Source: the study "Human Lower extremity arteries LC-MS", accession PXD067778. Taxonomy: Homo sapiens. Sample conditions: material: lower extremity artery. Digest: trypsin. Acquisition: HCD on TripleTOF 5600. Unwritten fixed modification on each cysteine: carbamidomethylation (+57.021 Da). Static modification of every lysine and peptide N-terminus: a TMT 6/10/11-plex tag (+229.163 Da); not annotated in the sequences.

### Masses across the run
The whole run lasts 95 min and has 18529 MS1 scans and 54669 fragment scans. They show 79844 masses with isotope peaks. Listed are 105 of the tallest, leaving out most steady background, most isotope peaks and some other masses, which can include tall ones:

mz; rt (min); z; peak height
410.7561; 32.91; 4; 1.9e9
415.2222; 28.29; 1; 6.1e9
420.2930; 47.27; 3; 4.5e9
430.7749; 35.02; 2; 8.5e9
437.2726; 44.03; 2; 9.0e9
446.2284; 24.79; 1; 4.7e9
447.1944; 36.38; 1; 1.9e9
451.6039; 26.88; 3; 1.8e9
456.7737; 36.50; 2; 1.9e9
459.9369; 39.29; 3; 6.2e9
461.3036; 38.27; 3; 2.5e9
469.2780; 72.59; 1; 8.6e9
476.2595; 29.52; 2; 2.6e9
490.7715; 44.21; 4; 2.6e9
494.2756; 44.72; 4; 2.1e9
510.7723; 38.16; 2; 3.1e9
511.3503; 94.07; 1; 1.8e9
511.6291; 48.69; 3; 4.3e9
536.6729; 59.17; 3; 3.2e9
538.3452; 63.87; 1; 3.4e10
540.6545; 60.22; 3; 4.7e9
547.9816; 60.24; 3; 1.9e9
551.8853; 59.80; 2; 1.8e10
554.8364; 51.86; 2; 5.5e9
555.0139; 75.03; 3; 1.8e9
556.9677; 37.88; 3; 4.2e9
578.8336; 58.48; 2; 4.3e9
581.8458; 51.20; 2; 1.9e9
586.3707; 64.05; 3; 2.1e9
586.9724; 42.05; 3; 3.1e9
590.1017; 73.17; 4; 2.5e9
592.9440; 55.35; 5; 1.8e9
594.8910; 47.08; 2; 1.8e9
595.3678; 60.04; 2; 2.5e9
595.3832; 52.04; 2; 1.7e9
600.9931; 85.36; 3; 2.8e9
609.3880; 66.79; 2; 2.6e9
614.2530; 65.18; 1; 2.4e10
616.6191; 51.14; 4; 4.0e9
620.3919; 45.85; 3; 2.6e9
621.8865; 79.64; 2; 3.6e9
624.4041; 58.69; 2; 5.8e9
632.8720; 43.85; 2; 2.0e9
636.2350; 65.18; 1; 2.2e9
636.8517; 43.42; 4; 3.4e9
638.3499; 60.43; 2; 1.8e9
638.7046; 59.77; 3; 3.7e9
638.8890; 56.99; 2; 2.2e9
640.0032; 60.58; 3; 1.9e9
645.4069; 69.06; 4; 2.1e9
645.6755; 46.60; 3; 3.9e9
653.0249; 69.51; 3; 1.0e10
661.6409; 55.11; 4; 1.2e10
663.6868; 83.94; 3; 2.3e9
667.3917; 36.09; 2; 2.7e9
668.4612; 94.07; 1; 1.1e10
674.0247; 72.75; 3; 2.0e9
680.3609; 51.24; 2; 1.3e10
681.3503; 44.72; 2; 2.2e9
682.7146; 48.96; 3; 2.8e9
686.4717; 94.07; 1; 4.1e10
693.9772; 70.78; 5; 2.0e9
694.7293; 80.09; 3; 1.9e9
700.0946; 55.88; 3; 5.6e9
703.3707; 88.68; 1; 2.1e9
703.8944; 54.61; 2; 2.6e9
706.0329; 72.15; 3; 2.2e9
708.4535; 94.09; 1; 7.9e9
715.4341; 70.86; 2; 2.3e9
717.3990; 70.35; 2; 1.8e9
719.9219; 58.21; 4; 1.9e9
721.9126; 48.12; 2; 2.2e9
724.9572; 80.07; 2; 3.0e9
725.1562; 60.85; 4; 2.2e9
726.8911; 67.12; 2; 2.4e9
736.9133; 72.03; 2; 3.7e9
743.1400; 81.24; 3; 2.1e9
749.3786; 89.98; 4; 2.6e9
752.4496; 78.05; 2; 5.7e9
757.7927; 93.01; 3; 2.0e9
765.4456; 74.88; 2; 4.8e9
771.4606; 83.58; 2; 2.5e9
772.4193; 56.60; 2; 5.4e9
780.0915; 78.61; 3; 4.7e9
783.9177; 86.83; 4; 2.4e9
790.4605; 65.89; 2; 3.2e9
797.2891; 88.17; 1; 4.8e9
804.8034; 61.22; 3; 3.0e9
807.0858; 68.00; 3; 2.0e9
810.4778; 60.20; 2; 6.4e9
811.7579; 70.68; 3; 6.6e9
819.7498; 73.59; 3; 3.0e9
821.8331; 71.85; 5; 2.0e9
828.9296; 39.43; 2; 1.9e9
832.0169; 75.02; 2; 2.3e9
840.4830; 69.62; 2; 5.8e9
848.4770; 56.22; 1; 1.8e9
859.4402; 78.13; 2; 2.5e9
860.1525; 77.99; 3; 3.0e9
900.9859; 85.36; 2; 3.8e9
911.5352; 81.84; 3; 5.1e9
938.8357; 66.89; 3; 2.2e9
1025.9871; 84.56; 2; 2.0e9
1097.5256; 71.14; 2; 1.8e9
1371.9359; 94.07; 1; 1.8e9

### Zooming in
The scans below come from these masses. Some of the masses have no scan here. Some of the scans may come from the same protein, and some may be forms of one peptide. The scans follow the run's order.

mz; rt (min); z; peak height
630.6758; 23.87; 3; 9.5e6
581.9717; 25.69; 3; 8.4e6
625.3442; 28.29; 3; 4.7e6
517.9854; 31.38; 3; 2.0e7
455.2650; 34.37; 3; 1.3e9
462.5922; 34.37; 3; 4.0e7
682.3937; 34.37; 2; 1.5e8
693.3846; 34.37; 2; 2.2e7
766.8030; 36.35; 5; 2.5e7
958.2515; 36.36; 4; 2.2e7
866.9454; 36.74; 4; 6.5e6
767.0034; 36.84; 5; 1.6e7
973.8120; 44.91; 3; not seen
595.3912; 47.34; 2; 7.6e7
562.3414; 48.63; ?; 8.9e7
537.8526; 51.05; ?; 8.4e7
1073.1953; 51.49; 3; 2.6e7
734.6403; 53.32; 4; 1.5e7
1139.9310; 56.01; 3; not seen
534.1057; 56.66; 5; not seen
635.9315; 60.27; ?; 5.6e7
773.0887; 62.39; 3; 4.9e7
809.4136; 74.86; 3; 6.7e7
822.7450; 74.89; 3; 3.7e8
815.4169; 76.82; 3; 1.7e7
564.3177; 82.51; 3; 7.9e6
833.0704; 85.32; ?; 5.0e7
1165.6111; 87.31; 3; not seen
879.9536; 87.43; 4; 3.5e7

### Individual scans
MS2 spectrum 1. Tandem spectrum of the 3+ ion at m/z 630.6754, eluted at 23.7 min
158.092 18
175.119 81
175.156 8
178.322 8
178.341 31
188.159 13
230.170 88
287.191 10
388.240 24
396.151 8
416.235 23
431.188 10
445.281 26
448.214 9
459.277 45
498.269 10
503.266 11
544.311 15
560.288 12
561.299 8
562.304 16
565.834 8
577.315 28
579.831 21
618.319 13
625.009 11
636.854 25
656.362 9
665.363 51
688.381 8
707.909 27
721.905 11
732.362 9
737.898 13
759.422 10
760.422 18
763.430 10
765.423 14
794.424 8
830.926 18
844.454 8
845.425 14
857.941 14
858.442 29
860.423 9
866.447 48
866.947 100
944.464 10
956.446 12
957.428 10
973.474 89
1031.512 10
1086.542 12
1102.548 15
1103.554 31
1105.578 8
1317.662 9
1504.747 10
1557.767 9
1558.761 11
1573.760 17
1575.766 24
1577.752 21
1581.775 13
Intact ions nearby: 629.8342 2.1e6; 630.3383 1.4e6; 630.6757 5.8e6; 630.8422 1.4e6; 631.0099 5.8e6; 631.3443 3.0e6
What it could be:
#1 GESGKP(+15.99)GANGLSGER: fairly high, 90%
From: Collagen alpha-1(III) chain (COL3A1, P02461)
Peak assignments:
m/z 175.119: y1
m/z 448.214: y4
m/z 561.299: y5
m/z 618.319: y6
m/z 732.362: y7
m/z 860.423: y9
m/z 973.474: y10
m/z 737.898: y13^2
m/z 287.191: b1
m/z 416.235: b2
m/z 503.266: b3
m/z 560.288: b4
m/z 459.277: b5^2
m/z 544.311: b7^2
m/z 579.831: b8^2
m/z 636.854: b9^2
m/z 665.363: b10^2
m/z 721.905: b11^2
m/z 765.423: b12^2
m/z 158.092: y1-17
m/z 431.188: y4-17
m/z 956.446: y10-17
m/z 656.362: b10-18^2
m/z 388.240: a2
m/z 230.170: cleaved tag

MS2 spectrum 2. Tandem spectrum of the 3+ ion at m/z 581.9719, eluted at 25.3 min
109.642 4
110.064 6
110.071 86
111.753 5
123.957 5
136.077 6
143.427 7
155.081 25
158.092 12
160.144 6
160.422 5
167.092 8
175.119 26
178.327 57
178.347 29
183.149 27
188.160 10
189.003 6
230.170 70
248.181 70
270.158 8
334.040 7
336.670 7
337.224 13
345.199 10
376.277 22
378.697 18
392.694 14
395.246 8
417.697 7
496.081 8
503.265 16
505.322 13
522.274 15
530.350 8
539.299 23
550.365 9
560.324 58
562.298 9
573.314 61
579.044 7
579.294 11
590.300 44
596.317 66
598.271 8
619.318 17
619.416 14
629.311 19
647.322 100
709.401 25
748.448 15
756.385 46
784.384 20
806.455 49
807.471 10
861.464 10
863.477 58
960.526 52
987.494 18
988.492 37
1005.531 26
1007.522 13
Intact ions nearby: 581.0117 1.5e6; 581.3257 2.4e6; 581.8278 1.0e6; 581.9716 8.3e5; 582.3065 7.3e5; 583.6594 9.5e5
What it could be:
#1 DGTSGHPGPIGPP(+15.99)GPR: medium, 65%
From: Collagen alpha-1(III) chain (COL3A1, P02461), if the peptide is right
Peak assignments:
m/z 175.119: y1
m/z 539.299: y5
m/z 596.317: y6
m/z 709.401: y7
m/z 806.455: y8
m/z 863.477: y9
m/z 960.526: y10
m/z 345.199: b1
m/z 503.265: b3
m/z 590.300: b4
m/z 647.322: b5
m/z 784.384: b6
m/z 392.694: b6^2
m/z 158.092: y1-17
m/z 522.274: y5-17
m/z 579.294: y6-17
m/z 629.311: b5-18
m/z 756.385: a6
m/z 155.081: internal PG
m/z 110.071: immonium H
m/z 230.170: cleaved tag

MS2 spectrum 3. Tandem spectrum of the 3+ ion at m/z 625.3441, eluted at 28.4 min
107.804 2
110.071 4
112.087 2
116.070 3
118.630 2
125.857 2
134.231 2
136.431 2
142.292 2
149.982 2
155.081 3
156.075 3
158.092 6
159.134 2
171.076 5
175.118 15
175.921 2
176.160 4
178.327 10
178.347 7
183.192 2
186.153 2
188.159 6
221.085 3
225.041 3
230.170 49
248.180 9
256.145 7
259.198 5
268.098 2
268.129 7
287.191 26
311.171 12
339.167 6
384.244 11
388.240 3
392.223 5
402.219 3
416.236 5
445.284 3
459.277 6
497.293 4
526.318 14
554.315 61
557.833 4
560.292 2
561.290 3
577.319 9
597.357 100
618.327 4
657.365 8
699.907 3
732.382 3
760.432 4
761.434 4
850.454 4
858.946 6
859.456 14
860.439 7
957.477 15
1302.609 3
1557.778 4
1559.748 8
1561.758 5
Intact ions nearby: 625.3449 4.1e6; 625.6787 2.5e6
Compared with scan 1, this peptide measures about 15.99 Da lighter. Recurring here: that scan's b1, b2, b4, b5^2, y1, y5 and y6. Moved by the same mass, divided by the ion's charge: scan 1's b10^2 to 657.365, y10 to 957.477.
What it could be:
#1 GESGKPGANGLSGER: high, 99%
From: Collagen alpha-1(III) chain (COL3A1, P02461)
Peak assignments:
m/z 175.118: y1
m/z 561.290: y5
m/z 618.327: y6
m/z 957.477: y10
m/z 287.191: b1
m/z 416.236: b2
m/z 560.292: b4
m/z 459.277: b5^2
m/z 657.365: b10^2
m/z 850.454: b14^2
m/z 158.092: y1-17
m/z 259.198: a1
m/z 388.240: a2
m/z 112.087: immonium R-17
m/z 230.170: cleaved tag

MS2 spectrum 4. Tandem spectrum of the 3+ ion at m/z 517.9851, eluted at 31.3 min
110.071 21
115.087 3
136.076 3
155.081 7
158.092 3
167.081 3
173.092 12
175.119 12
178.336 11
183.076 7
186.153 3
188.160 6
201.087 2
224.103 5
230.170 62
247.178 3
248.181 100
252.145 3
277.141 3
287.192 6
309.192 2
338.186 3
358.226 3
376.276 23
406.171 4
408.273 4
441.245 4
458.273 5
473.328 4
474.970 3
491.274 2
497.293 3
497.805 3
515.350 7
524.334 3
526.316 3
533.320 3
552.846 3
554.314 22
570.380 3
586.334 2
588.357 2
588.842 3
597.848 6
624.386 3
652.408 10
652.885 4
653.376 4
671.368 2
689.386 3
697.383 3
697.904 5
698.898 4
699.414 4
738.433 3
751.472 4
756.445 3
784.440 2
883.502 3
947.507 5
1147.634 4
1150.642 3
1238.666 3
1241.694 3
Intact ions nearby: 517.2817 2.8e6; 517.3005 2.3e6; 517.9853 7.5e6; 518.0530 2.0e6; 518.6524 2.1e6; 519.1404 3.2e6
What it could be: no confident match

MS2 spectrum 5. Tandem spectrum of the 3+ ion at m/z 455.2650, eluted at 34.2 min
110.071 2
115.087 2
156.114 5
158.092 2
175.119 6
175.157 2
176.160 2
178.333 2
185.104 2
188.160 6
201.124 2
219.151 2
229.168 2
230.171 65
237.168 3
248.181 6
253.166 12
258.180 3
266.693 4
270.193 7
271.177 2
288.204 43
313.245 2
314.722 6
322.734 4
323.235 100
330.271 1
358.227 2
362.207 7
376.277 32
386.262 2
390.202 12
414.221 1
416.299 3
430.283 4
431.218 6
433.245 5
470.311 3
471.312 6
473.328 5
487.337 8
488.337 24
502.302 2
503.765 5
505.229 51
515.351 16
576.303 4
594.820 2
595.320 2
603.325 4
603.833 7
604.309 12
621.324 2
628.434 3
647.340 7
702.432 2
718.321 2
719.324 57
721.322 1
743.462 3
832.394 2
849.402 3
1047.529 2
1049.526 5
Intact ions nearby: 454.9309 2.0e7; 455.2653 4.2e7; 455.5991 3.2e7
What it could be:
#1 CDVDIRK: high, 98%
From: Actin, cytoplasmic 2 (ACTG1, P63261) (or a close relative)
Peak assignments:
m/z 376.277: y1
m/z 266.693: y2^2
m/z 323.235: y3^2
m/z 430.283: y5^2
m/z 390.202: b1
m/z 505.229: b2
m/z 719.324: b4
m/z 515.351: y2-17
m/z 258.180: y2-17^2
m/z 628.434: y3-17
m/z 314.722: y3-17^2
m/z 743.462: y4-17
m/z 362.207: a1
m/z 576.303: a3
m/z 270.193: internal IR
m/z 230.171: cleaved tag

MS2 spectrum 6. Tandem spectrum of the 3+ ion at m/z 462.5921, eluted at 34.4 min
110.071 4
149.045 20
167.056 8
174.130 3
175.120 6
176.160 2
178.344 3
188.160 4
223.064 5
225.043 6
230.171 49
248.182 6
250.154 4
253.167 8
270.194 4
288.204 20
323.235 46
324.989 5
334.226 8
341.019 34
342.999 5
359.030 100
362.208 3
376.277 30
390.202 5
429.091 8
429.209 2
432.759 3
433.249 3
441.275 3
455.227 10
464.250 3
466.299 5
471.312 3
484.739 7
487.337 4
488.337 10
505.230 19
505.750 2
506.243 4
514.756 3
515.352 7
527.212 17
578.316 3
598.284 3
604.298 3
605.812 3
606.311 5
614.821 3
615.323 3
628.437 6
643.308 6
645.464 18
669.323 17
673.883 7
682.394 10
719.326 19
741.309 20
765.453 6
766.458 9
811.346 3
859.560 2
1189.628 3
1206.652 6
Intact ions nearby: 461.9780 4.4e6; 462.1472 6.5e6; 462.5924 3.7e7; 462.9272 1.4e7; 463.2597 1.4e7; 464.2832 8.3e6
Compared with scan 5, the neutral mass is about 21.98 Da heavier. The peaks in common include that scan's b1, y1 and y3^2. Moved by the same mass: that scan's b2 to 527.212, b4 to 741.309.
What it could be:
#1 CDVDIRK, carrying a sodium ion in place of a proton (+21.982 Da) at an undetermined site: fairly high, 90%
From: Actin, cytoplasmic 2 (ACTG1, P63261) (or a close relative)
Peak assignments:
m/z 376.277: y1
m/z 645.464: y3
m/z 323.235: y3^2
m/z 859.560: y5
m/z 390.202: b1
m/z 527.212: b2
m/z 741.309: b4
m/z 505.750: b6^2
m/z 515.352: y2-17
m/z 628.437: y3-17
m/z 362.208: a1
m/z 598.284: a3
m/z 230.171: cleaved tag

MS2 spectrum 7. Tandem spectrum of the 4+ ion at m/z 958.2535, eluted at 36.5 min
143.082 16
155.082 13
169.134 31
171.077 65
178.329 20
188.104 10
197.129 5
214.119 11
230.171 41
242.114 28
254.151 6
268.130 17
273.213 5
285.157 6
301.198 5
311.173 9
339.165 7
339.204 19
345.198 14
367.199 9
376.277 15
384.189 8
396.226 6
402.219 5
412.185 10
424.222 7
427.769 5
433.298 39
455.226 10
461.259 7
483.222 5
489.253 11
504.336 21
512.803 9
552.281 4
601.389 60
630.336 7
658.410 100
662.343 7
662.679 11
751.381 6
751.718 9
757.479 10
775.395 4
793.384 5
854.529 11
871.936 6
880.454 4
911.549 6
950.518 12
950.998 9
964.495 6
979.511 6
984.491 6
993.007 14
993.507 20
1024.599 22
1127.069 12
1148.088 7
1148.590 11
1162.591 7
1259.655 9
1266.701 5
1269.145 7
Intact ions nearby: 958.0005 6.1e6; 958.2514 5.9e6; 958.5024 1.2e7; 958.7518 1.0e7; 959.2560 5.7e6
What it could be:
#1 DGSPGGKGDRGENGSPGAPGAPGHPGPPGPVGPAGK: fairly high, 90%
From: Collagen alpha-1(III) chain (COL3A1, P02461)
Peak assignments:
m/z 376.277: y1
m/z 433.298: y2
m/z 504.336: y3
m/z 601.389: y4
m/z 301.198: y4^2
m/z 658.410: y5
m/z 757.479: y6
m/z 854.529: y7
m/z 427.769: y7^2
m/z 911.549: y8
m/z 345.198: b1
m/z 402.219: b2
m/z 489.253: b3
m/z 461.259: a3
m/z 242.114: internal GSP
m/z 254.151: internal GPV
m/z 311.173: internal GPVG
m/z 230.171: cleaved tag

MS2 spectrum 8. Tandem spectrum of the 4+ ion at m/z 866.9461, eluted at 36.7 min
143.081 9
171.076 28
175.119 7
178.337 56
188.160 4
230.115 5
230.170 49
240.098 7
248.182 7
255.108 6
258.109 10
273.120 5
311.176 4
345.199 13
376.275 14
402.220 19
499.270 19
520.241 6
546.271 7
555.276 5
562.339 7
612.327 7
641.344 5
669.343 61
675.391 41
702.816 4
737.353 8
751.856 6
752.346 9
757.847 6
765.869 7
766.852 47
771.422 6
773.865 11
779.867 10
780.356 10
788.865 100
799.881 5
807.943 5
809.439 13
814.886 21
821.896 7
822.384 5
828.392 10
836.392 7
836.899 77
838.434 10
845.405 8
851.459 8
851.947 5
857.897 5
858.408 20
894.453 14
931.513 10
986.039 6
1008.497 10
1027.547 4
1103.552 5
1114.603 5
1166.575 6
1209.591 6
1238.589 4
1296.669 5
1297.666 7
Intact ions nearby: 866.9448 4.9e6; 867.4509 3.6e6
What it could be:
#1 DGPP(+15.99)GPAGNTGAP(+15.99)GSP(+15.99)GVSGPKGDAGQP(+15.99)GEK: medium, 75%
From: Collagen alpha-1(III) chain (COL3A1, P02461), if the peptide is right
Peak assignments:
m/z 376.275: y1
m/z 562.339: y3
m/z 675.391: y4
m/z 931.513: y7
m/z 1103.552: y9
m/z 807.943: y12^2
m/z 851.459: y13^2
m/z 986.039: y16^2
m/z 1114.603: y19^2
m/z 345.199: b1
m/z 402.220: b2
m/z 499.270: b3
m/z 612.327: b4
m/z 669.343: b5
m/z 894.453: b8
m/z 1008.497: b9
m/z 1166.575: b11
m/z 641.344: a5
m/z 230.115: internal TGA
m/z 240.098: internal P(+15.99)GS-18
m/z 255.108: internal GNT-18
m/z 258.109: internal P(+15.99)GS
m/z 273.120: internal GNT
m/z 230.170: cleaved tag

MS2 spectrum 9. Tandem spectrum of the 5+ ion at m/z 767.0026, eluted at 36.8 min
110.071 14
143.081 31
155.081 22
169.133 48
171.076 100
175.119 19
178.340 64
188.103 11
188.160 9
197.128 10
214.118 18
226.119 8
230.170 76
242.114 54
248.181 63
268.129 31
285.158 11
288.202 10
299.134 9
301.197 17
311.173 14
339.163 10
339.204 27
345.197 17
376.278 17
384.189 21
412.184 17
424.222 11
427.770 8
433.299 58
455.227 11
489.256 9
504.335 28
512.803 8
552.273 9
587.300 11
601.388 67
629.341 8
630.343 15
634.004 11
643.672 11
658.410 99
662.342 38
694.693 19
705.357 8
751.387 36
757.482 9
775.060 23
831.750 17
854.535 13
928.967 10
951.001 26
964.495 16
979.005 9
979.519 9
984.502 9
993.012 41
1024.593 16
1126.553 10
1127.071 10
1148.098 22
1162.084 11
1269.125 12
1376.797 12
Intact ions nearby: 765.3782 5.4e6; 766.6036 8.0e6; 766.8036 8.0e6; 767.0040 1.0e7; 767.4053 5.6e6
Against scan 7, this peptide measures about 0.99 Da heavier. The peaks in common include scan 7's y2, y3, y4, y4^2, y5, y6, y7 and y7^2.
What it could be:
#1 DGSPGGKGDRGEN(+0.98)GSPGAPGAPGHPGPPGPVGPAGK: fairly high, 90%
From: Collagen alpha-1(III) chain (COL3A1, P02461)
Peak assignments:
m/z 376.278: y1
m/z 433.299: y2
m/z 504.335: y3
m/z 601.388: y4
m/z 301.197: y4^2
m/z 658.410: y5
m/z 757.482: y6
m/z 854.535: y7
m/z 427.770: y7^2
m/z 345.197: b1
m/z 489.256: b3
m/z 964.495: b16^2
m/z 226.119: internal PGA
m/z 242.114: internal GSP
m/z 299.134: internal GSPG
m/z 311.173: internal GPVG
m/z 110.071: immonium H
m/z 230.170: cleaved tag

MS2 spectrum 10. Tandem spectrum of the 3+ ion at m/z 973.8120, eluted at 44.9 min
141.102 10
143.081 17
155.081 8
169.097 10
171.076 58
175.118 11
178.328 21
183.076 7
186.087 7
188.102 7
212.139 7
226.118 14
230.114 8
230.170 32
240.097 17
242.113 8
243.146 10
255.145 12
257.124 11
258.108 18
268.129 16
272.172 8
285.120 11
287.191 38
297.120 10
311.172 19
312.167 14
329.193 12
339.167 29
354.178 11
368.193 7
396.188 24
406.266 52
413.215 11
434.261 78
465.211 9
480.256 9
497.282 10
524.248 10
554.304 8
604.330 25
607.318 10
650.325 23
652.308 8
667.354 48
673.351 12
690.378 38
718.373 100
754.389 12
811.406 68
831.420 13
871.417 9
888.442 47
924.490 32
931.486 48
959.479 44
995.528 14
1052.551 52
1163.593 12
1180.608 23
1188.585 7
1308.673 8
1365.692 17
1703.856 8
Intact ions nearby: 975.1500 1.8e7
What it could be:
#1 GFP(+15.99)GNP(+15.99)GAP(+15.99)GSP(+15.99)GPAGQQGAIGSP(+15.99)GPAGPR: medium, 65%
From: Collagen alpha-1(III) chain (COL3A1, P02461), if the peptide is right
Peak assignments:
m/z 175.118: y1
m/z 272.172: y2
m/z 329.193: y3
m/z 497.282: y5
m/z 554.304: y6
m/z 667.354: y7
m/z 754.389: y8
m/z 811.406: y9
m/z 924.490: y10
m/z 995.528: y11
m/z 1052.551: y12
m/z 1180.608: y13
m/z 1308.673: y14
m/z 1365.692: y15
m/z 1703.856: y19
m/z 287.191: b1
m/z 434.261: b2
m/z 604.330: b4
m/z 718.373: b5
m/z 831.420: b6
m/z 888.442: b7
m/z 959.479: b8
m/z 255.145: y2-17
m/z 312.167: y3-17
m/z 480.256: y5-17
m/z 650.325: y7-17
m/z 871.417: b7-17
m/z 406.266: a2
m/z 690.378: a5
m/z 931.486: a8
m/z 141.102: internal PA-28
m/z 143.081: internal P(+15.99)G-28
m/z 155.081: internal GP
m/z 169.097: internal PA
m/z 171.076: internal P(+15.99)G
m/z 186.087: internal GQ
m/z 226.118: internal GPA
m/z 240.097: internal P(+15.99)GS-18
m/z 242.113: internal P(+15.99)GA
m/z 257.124: internal QQ
m/z 258.108: internal P(+15.99)GS
m/z 268.129: internal P(+15.99)GP
m/z 285.120: internal P(+15.99)GN
m/z 339.167: internal P(+15.99)GPA
m/z 354.178: internal PAGQ
m/z 396.188: internal P(+15.99)GPAG
m/z 524.248: internal P(+15.99)GPAGQ
m/z 230.170: cleaved tag

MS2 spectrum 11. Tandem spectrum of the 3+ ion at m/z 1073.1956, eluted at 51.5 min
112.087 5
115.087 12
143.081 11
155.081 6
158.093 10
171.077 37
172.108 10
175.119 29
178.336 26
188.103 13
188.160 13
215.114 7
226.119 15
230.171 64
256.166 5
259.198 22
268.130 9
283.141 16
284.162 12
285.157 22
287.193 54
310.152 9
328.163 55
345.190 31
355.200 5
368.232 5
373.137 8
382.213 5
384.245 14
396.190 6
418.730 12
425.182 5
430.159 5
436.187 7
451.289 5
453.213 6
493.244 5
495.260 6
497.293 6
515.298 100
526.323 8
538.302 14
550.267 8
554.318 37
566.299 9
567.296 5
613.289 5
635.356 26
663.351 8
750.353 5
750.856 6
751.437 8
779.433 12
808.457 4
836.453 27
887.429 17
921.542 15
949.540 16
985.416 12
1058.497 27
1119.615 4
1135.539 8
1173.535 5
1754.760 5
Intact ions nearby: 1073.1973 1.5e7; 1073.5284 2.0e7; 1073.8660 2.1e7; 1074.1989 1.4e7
What it could be:
#1 GPP(+15.99)GPQGLP(+15.99)GLAGTAGEP(+15.99)GRDGNP(+15.99)GSDGLP(+15.99)GR: low, 40%
From: Collagen alpha-1(III) chain (COL3A1, P02461), if the peptide is right
Peak assignments:
m/z 175.119: y1
m/z 345.190: y3
m/z 515.298: y5
m/z 887.429: y9
m/z 1058.497: y11
m/z 1173.535: y12
m/z 750.353: y15^2
m/z 287.193: b1
m/z 384.245: b2
m/z 497.293: b3
m/z 554.318: b4
m/z 779.433: b6
m/z 836.453: b7
m/z 949.540: b8
m/z 1119.615: b10
m/z 158.093: y1-17
m/z 215.114: y2-17
m/z 328.163: y3-17
m/z 259.198: a1
m/z 526.323: a4
m/z 751.437: a6
m/z 808.457: a7
m/z 921.542: a8
m/z 143.081: internal P(+15.99)G-28
m/z 155.081: internal GP
m/z 171.077: internal P(+15.99)G
m/z 226.119: internal PQ
m/z 268.130: internal PP(+15.99)G
m/z 283.141: internal GPQ
m/z 284.162: internal GLP(+15.99)
m/z 355.200: internal P(+15.99)GLA
m/z 373.137: internal P(+15.99)GSD
m/z 396.190: internal P(+15.99)GPQ
m/z 430.159: internal P(+15.99)GSDG
m/z 453.213: internal P(+15.99)GPQG
m/z 493.244: internal PP(+15.99)GPQ
m/z 550.267: internal PP(+15.99)GPQG
m/z 566.299: internal P(+15.99)GPQGL
m/z 112.087: immonium R-17
m/z 230.171: cleaved tag
m/z 750.856: y15^2+i

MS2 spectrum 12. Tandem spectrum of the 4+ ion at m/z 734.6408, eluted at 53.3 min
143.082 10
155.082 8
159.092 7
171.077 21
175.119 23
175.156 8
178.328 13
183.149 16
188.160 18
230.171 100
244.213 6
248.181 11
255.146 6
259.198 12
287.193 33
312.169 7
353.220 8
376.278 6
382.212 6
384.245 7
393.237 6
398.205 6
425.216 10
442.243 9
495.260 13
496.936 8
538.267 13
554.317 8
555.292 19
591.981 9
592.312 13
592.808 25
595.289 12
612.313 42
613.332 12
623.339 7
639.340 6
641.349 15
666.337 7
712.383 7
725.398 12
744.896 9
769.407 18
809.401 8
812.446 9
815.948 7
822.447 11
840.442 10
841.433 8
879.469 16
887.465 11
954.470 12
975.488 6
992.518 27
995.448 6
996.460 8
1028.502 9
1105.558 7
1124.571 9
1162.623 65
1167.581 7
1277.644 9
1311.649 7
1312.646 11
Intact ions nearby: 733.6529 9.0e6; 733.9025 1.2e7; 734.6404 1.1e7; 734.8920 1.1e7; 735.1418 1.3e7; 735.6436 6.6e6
What it could be:
#1 GPVGPSGPPGKDGTSGHP(+15.99)GPIGP(+15.99)P(+15.99)GPR: low, 40%
From: Collagen alpha-1(III) chain (COL3A1, P02461), if the peptide is right
Peak assignments:
m/z 175.119: y1
m/z 442.243: y4
m/z 555.292: y5
m/z 612.313: y6
m/z 725.398: y7
m/z 822.447: y8
m/z 879.469: y9
m/z 992.518: y10
m/z 425.216: y13^3
m/z 287.193: b1
m/z 384.245: b2
m/z 1162.623: b21^2
m/z 255.146: y2-17
m/z 312.169: y3-17
m/z 538.267: y5-17
m/z 595.289: y6-17
m/z 975.488: y10-17
m/z 259.198: a1
m/z 495.260: internal PVGPSG
m/z 230.171: cleaved tag

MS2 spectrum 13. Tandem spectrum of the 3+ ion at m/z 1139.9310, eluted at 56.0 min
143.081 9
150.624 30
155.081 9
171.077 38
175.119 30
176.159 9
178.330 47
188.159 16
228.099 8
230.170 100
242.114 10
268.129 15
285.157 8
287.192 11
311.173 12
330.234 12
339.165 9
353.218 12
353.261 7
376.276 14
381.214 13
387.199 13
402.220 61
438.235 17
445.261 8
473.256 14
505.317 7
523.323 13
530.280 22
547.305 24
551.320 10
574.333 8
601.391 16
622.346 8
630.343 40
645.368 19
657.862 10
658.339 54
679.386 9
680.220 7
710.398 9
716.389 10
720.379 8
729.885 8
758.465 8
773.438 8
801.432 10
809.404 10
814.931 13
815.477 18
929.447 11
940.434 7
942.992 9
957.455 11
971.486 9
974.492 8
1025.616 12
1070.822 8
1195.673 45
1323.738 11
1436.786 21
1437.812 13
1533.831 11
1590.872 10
What it could be:
#1 GDAGQP(+15.99)GEKGSP(+15.99)GAQGPP(+15.99)GAP(+15.99)GPLGIAGITGAR: medium, 70%
From: Collagen alpha-1(III) chain (COL3A1, P02461), if the peptide is right
Peak assignments:
m/z 175.119: y1
m/z 574.333: y6
m/z 645.368: y7
m/z 758.465: y8
m/z 815.477: y9
m/z 1025.616: y11
m/z 1195.673: y13
m/z 1323.738: y15
m/z 1436.786: y16
m/z 1533.831: y17
m/z 1590.872: y18
m/z 287.192: b1
m/z 402.220: b2
m/z 473.256: b3
m/z 530.280: b4
m/z 658.339: b5
m/z 957.455: b8
m/z 657.862: b9^2
m/z 729.885: b11^2
m/z 814.931: b13^2
m/z 942.992: b16^2
m/z 387.199: y4-17
m/z 940.434: b8-17
m/z 445.261: a3
m/z 630.343: a5
m/z 143.081: internal P(+15.99)G-28
m/z 155.081: internal GP
m/z 171.077: internal P(+15.99)G
m/z 242.114: internal QP(+15.99)
m/z 268.129: internal GPP(+15.99)
m/z 381.214: internal P(+15.99)GPL
m/z 438.235: internal P(+15.99)GPLG
m/z 551.320: internal P(+15.99)GPLGI
m/z 801.432: internal P(+15.99)GEKGS
m/z 230.170: cleaved tag

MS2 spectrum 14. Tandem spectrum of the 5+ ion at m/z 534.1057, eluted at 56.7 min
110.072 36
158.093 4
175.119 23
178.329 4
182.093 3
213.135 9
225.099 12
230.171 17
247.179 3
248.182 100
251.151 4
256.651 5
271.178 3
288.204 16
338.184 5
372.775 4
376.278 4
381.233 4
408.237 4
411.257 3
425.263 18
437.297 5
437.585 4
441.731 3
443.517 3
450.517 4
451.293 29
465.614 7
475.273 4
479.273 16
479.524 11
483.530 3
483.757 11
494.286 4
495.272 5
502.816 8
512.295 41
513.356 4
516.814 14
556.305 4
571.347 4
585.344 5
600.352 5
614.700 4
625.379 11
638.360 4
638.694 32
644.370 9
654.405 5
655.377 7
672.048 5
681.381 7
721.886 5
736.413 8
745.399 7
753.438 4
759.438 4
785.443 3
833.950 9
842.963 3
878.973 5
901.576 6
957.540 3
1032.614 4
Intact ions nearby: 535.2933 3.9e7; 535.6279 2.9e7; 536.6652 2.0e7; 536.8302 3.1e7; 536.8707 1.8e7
What it could be: not identified

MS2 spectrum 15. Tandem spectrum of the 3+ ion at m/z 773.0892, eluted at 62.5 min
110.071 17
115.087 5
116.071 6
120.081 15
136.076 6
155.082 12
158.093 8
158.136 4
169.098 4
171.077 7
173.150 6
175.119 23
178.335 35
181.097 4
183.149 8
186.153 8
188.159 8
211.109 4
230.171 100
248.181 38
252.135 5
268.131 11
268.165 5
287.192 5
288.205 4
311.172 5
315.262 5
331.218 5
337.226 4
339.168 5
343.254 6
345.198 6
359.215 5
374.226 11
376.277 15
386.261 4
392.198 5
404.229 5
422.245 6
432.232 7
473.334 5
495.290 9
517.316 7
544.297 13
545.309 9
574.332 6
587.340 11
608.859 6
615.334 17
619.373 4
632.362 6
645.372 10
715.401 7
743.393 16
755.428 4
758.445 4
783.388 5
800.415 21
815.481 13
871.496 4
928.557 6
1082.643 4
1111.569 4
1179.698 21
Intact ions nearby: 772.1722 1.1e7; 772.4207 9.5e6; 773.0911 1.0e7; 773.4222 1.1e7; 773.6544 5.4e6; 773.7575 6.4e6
What it could be:
#1 GSP(+15.99)GAQGPP(+15.99)GAPGPLGIAGITGAR: medium, 65%
From: Collagen alpha-1(III) chain (COL3A1, P02461), if the peptide is right
Peak assignments:
m/z 175.119: y1
m/z 404.229: y4
m/z 517.316: y5
m/z 574.332: y6
m/z 645.372: y7
m/z 758.445: y8
m/z 815.481: y9
m/z 928.557: y10
m/z 1082.643: y12
m/z 1179.698: y13
m/z 287.192: b1
m/z 374.226: b2
m/z 544.297: b4
m/z 615.334: b5
m/z 743.393: b6
m/z 800.415: b7
m/z 158.093: y1-17
m/z 783.388: b7-17
m/z 587.340: a5
m/z 715.401: a6
m/z 252.135: internal PGP
m/z 268.131: internal GPP(+15.99)
m/z 268.165: internal GPL
m/z 339.168: internal PP(+15.99)GA
m/z 422.245: internal PGPLG
m/z 230.171: cleaved tag

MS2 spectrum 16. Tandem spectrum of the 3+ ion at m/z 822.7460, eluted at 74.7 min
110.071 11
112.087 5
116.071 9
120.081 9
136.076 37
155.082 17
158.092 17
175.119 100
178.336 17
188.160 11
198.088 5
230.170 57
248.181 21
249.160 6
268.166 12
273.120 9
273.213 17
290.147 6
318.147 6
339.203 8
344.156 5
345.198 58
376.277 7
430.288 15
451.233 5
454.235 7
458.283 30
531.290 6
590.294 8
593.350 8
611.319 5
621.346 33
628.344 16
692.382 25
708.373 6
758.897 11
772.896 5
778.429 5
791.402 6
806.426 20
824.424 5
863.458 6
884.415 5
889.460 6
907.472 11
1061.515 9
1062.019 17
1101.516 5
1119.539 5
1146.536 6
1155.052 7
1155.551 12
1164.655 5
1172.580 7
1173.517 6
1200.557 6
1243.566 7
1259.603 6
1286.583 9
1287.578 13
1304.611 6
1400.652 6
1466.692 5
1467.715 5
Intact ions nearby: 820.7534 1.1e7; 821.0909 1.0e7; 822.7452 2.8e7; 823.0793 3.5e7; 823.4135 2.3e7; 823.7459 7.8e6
What it could be: no confident match

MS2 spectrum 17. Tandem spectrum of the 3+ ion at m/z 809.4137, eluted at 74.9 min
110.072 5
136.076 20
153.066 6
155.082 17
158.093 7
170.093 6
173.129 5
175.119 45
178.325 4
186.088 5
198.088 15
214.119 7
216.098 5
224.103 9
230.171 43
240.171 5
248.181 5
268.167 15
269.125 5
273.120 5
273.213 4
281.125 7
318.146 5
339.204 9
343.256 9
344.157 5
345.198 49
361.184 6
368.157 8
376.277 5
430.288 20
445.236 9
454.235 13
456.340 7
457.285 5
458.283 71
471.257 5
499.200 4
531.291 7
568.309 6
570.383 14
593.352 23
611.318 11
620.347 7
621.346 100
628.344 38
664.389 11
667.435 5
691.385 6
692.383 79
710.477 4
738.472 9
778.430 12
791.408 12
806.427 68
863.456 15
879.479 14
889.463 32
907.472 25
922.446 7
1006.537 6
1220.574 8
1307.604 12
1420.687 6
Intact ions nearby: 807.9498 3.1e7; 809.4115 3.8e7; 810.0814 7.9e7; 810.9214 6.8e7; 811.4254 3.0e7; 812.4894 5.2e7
What it could be:
#1 DLYANTVLSGGT(-18.01)TMYPGIADR: low, 40%
#2 DLYANTVLSGGTT(-18.01)MYPGIADR: low, 40%
#3 DLYANTVLS(-18.01)GGTTMYPGIADR: very low, 5%
From: Actin, cytoplasmic 2 (ACTG1, P63261) (or a close relative)
Peak assignments under the best match:
m/z 175.119: y1
m/z 361.184: y3
m/z 531.291: y5
m/z 628.344: y6
m/z 791.408: y7
m/z 922.446: y8
m/z 1220.574: y12
m/z 1307.604: y13
m/z 1420.687: y14
m/z 345.198: b1
m/z 458.283: b2
m/z 621.346: b3
m/z 692.383: b4
m/z 806.427: b5
m/z 907.472: b6
m/z 1006.537: b7
m/z 158.093: y1-17
m/z 273.120: y2-17
m/z 344.157: y3-17
m/z 611.318: y6-17
m/z 889.463: b6-18
m/z 430.288: a2
m/z 593.352: a3
m/z 664.389: a4
m/z 778.430: a5
m/z 879.479: a6
m/z 155.082: internal PG
m/z 186.088: internal AN
m/z 198.088: internal GGT(-18.01)
m/z 216.098: internal NT
m/z 268.167: internal PGI
m/z 318.146: internal YPG
m/z 339.204: internal PGIA
m/z 136.076: immonium Y
m/z 230.171: cleaved tag

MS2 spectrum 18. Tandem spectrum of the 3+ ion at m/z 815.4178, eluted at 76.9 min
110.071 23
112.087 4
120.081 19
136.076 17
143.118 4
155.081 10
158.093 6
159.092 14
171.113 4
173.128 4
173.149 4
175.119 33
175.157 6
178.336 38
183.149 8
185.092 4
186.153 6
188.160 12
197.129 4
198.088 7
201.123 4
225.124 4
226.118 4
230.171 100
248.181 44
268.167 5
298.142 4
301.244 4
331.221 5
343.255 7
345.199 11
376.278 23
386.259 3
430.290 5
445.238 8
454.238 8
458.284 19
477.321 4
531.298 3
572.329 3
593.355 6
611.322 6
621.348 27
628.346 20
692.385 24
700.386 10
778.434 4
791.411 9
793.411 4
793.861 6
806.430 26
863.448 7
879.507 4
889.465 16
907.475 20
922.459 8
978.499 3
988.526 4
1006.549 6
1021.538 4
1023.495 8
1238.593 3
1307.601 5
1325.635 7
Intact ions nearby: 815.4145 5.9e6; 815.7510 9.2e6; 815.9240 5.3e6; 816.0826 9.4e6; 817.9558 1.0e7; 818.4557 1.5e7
What it could be:
#1 DLYANTVLSGGTTMYPGIADR: high, 99%
From: Actin, cytoplasmic 2 (ACTG1, P63261) (or a close relative)
Peak assignments:
m/z 175.119: y1
m/z 531.298: y5
m/z 628.346: y6
m/z 791.411: y7
m/z 922.459: y8
m/z 1023.495: y9
m/z 1238.593: y12
m/z 1325.635: y13
m/z 345.199: b1
m/z 458.284: b2
m/z 621.348: b3
m/z 692.385: b4
m/z 806.430: b5
m/z 907.475: b6
m/z 1006.549: b7
m/z 158.093: y1-17
m/z 611.322: y6-17
m/z 1307.601: y13-18
m/z 889.465: b6-18
m/z 988.526: b7-18
m/z 430.290: a2
m/z 593.355: a3
m/z 778.434: a5
m/z 268.167: internal PGI
m/z 112.087: immonium R-17
m/z 136.076: immonium Y
m/z 230.171: cleaved tag

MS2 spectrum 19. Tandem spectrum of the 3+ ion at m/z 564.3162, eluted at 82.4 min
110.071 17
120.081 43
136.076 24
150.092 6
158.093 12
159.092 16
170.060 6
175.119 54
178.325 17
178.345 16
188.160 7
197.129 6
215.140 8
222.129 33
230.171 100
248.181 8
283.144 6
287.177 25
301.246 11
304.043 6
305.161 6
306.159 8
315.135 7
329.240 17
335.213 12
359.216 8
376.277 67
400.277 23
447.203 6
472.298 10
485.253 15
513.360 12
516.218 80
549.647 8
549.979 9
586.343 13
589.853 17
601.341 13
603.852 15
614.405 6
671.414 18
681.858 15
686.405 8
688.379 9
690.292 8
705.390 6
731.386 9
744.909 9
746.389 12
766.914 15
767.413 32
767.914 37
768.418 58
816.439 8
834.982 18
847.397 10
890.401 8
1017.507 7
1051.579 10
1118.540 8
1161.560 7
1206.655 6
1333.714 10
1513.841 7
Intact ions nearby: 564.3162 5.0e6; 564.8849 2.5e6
What it could be: unknown

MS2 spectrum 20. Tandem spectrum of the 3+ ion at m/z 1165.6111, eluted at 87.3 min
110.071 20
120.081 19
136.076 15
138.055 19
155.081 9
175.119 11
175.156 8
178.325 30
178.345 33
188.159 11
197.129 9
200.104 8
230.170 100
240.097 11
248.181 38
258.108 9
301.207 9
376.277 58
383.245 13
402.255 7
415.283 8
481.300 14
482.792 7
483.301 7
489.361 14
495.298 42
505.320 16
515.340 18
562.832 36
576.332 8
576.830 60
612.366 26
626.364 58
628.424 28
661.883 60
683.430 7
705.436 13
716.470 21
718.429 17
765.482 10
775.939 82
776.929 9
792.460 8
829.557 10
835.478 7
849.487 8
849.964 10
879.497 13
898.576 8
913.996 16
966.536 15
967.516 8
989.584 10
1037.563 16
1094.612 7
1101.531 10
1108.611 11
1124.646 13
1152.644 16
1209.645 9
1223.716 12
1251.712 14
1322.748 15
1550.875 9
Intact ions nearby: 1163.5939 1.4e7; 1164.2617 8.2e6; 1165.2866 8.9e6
What it could be:
#1 EKLCYVALDFEQEMATAASSSSLEK: high, 99%
From: Actin, cytoplasmic 2 (ACTG1, P63261) (or a close relative)
Peak assignments:
m/z 376.277: y1
m/z 505.320: y2
m/z 705.436: y4
m/z 792.460: y5
m/z 879.497: y6
m/z 966.536: y7
m/z 1037.563: y8
m/z 1108.611: y9
m/z 1209.645: y10
m/z 716.470: b2
m/z 829.557: b3
m/z 415.283: b3^2
m/z 989.584: b4
m/z 495.298: b4^2
m/z 1152.644: b5
m/z 576.830: b5^2
m/z 1251.712: b6
m/z 626.364: b6^2
m/z 1322.748: b7
m/z 661.883: b7^2
m/z 718.429: b8^2
m/z 1550.875: b9
m/z 775.939: b9^2
m/z 849.487: b10^2
m/z 913.996: b11^2
m/z 240.097: internal EQ-18
m/z 258.108: internal EQ
m/z 120.081: immonium F
m/z 136.076: immonium Y
m/z 230.170: cleaved tag

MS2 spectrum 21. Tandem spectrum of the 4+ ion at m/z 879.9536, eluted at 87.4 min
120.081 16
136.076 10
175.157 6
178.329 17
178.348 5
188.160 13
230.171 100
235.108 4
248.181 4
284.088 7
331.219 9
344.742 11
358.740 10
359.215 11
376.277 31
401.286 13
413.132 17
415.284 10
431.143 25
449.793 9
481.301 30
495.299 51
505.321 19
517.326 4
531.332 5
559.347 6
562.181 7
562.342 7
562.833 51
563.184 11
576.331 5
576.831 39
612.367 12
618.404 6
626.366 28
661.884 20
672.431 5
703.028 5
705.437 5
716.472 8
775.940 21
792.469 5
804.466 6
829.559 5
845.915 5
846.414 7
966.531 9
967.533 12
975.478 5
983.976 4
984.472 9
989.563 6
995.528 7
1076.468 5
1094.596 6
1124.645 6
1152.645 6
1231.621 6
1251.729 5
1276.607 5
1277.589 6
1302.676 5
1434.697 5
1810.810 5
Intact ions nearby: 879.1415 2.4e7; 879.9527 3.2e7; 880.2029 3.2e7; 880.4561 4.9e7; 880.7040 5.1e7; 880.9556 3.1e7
What it could be: none found

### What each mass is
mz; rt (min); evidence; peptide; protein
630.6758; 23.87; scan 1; GESGKP(+15.99)GANGLSGER; COL3A1
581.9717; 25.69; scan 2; DGTSGHPGPIGPP(+15.99)GPR (uncertain); COL3A1, if the peptide is right
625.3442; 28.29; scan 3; GESGKPGANGLSGER; COL3A1
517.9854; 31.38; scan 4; unassigned; -
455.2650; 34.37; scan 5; CDVDIRK; ACTG1 (or a close relative)
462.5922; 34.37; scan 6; CDVDIRK, carrying a sodium ion in place of a proton (+21.982 Da) at an undetermined site; ACTG1 (or a close relative)
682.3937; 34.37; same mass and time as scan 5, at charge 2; CDVDIRK; ACTG1 (or a close relative)
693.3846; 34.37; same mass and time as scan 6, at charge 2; CDVDIRK and a sodium ion in place of a proton (+21.982 Da), position not fixed by the fragments; ACTG1 (or a close relative)
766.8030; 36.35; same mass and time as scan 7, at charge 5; DGSPGGKGDRGENGSPGAPGAPGHPGPPGPVGPAGK; COL3A1
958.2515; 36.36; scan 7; DGSPGGKGDRGENGSPGAPGAPGHPGPPGPVGPAGK; COL3A1
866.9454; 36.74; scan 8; DGPP(+15.99)GPAGNTGAP(+15.99)GSP(+15.99)GVSGPKGDAGQP(+15.99)GEK (uncertain); COL3A1, if the peptide is right
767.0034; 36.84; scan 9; DGSPGGKGDRGEN(+0.98)GSPGAPGAPGHPGPPGPVGPAGK; COL3A1
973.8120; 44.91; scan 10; GFP(+15.99)GNP(+15.99)GAP(+15.99)GSP(+15.99)GPAGQQGAIGSP(+15.99)GPAGPR (uncertain); COL3A1, if the peptide is right
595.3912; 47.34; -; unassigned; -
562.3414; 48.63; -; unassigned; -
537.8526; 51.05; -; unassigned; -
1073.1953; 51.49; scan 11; GPP(+15.99)GPQGLP(+15.99)GLAGTAGEP(+15.99)GRDGNP(+15.99)GSDGLP(+15.99)GR (only a guess); COL3A1, if the peptide is right
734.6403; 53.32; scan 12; GPVGPSGPPGKDGTSGHP(+15.99)GPIGP(+15.99)P(+15.99)GPR (only a guess); COL3A1, if the peptide is right
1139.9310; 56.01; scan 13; GDAGQP(+15.99)GEKGSP(+15.99)GAQGPP(+15.99)GAP(+15.99)GPLGIAGITGAR (uncertain); COL3A1, if the peptide is right
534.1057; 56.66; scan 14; unassigned; -
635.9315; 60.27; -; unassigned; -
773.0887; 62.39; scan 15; GSP(+15.99)GAQGPP(+15.99)GAPGPLGIAGITGAR (uncertain); COL3A1, if the peptide is right
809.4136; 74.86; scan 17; DLYANTVLSGGT(-18.01)TMYPGIADR (site uncertain); ACTG1 (or a close relative)
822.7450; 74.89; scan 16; unassigned; -
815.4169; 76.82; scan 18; DLYANTVLSGGTTMYPGIADR; ACTG1 (or a close relative)
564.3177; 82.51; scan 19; unassigned; -
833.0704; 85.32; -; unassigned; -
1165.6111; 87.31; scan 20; EKLCYVALDFEQEMATAASSSSLEK; ACTG1 (or a close relative)
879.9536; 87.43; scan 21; unassigned; -

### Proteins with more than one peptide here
- Scans 1, 3, 7 and 9: 2 peptides of Collagen alpha-1(III) chain (COL3A1, P02461). These scans cover residues 978-992 and 1025-1060 of its 1466 residues. Scans 2, 8, 10, 11, 12, 13 and 15 may belong here too.
- Scans 5, 6, 17, 18 and 20: 3 peptides of Actin, cytoplasmic 2 (ACTG1, P63261). These scans cover residues 214-238 and 285-312 of its 375 residues. Each could also come from a close relative.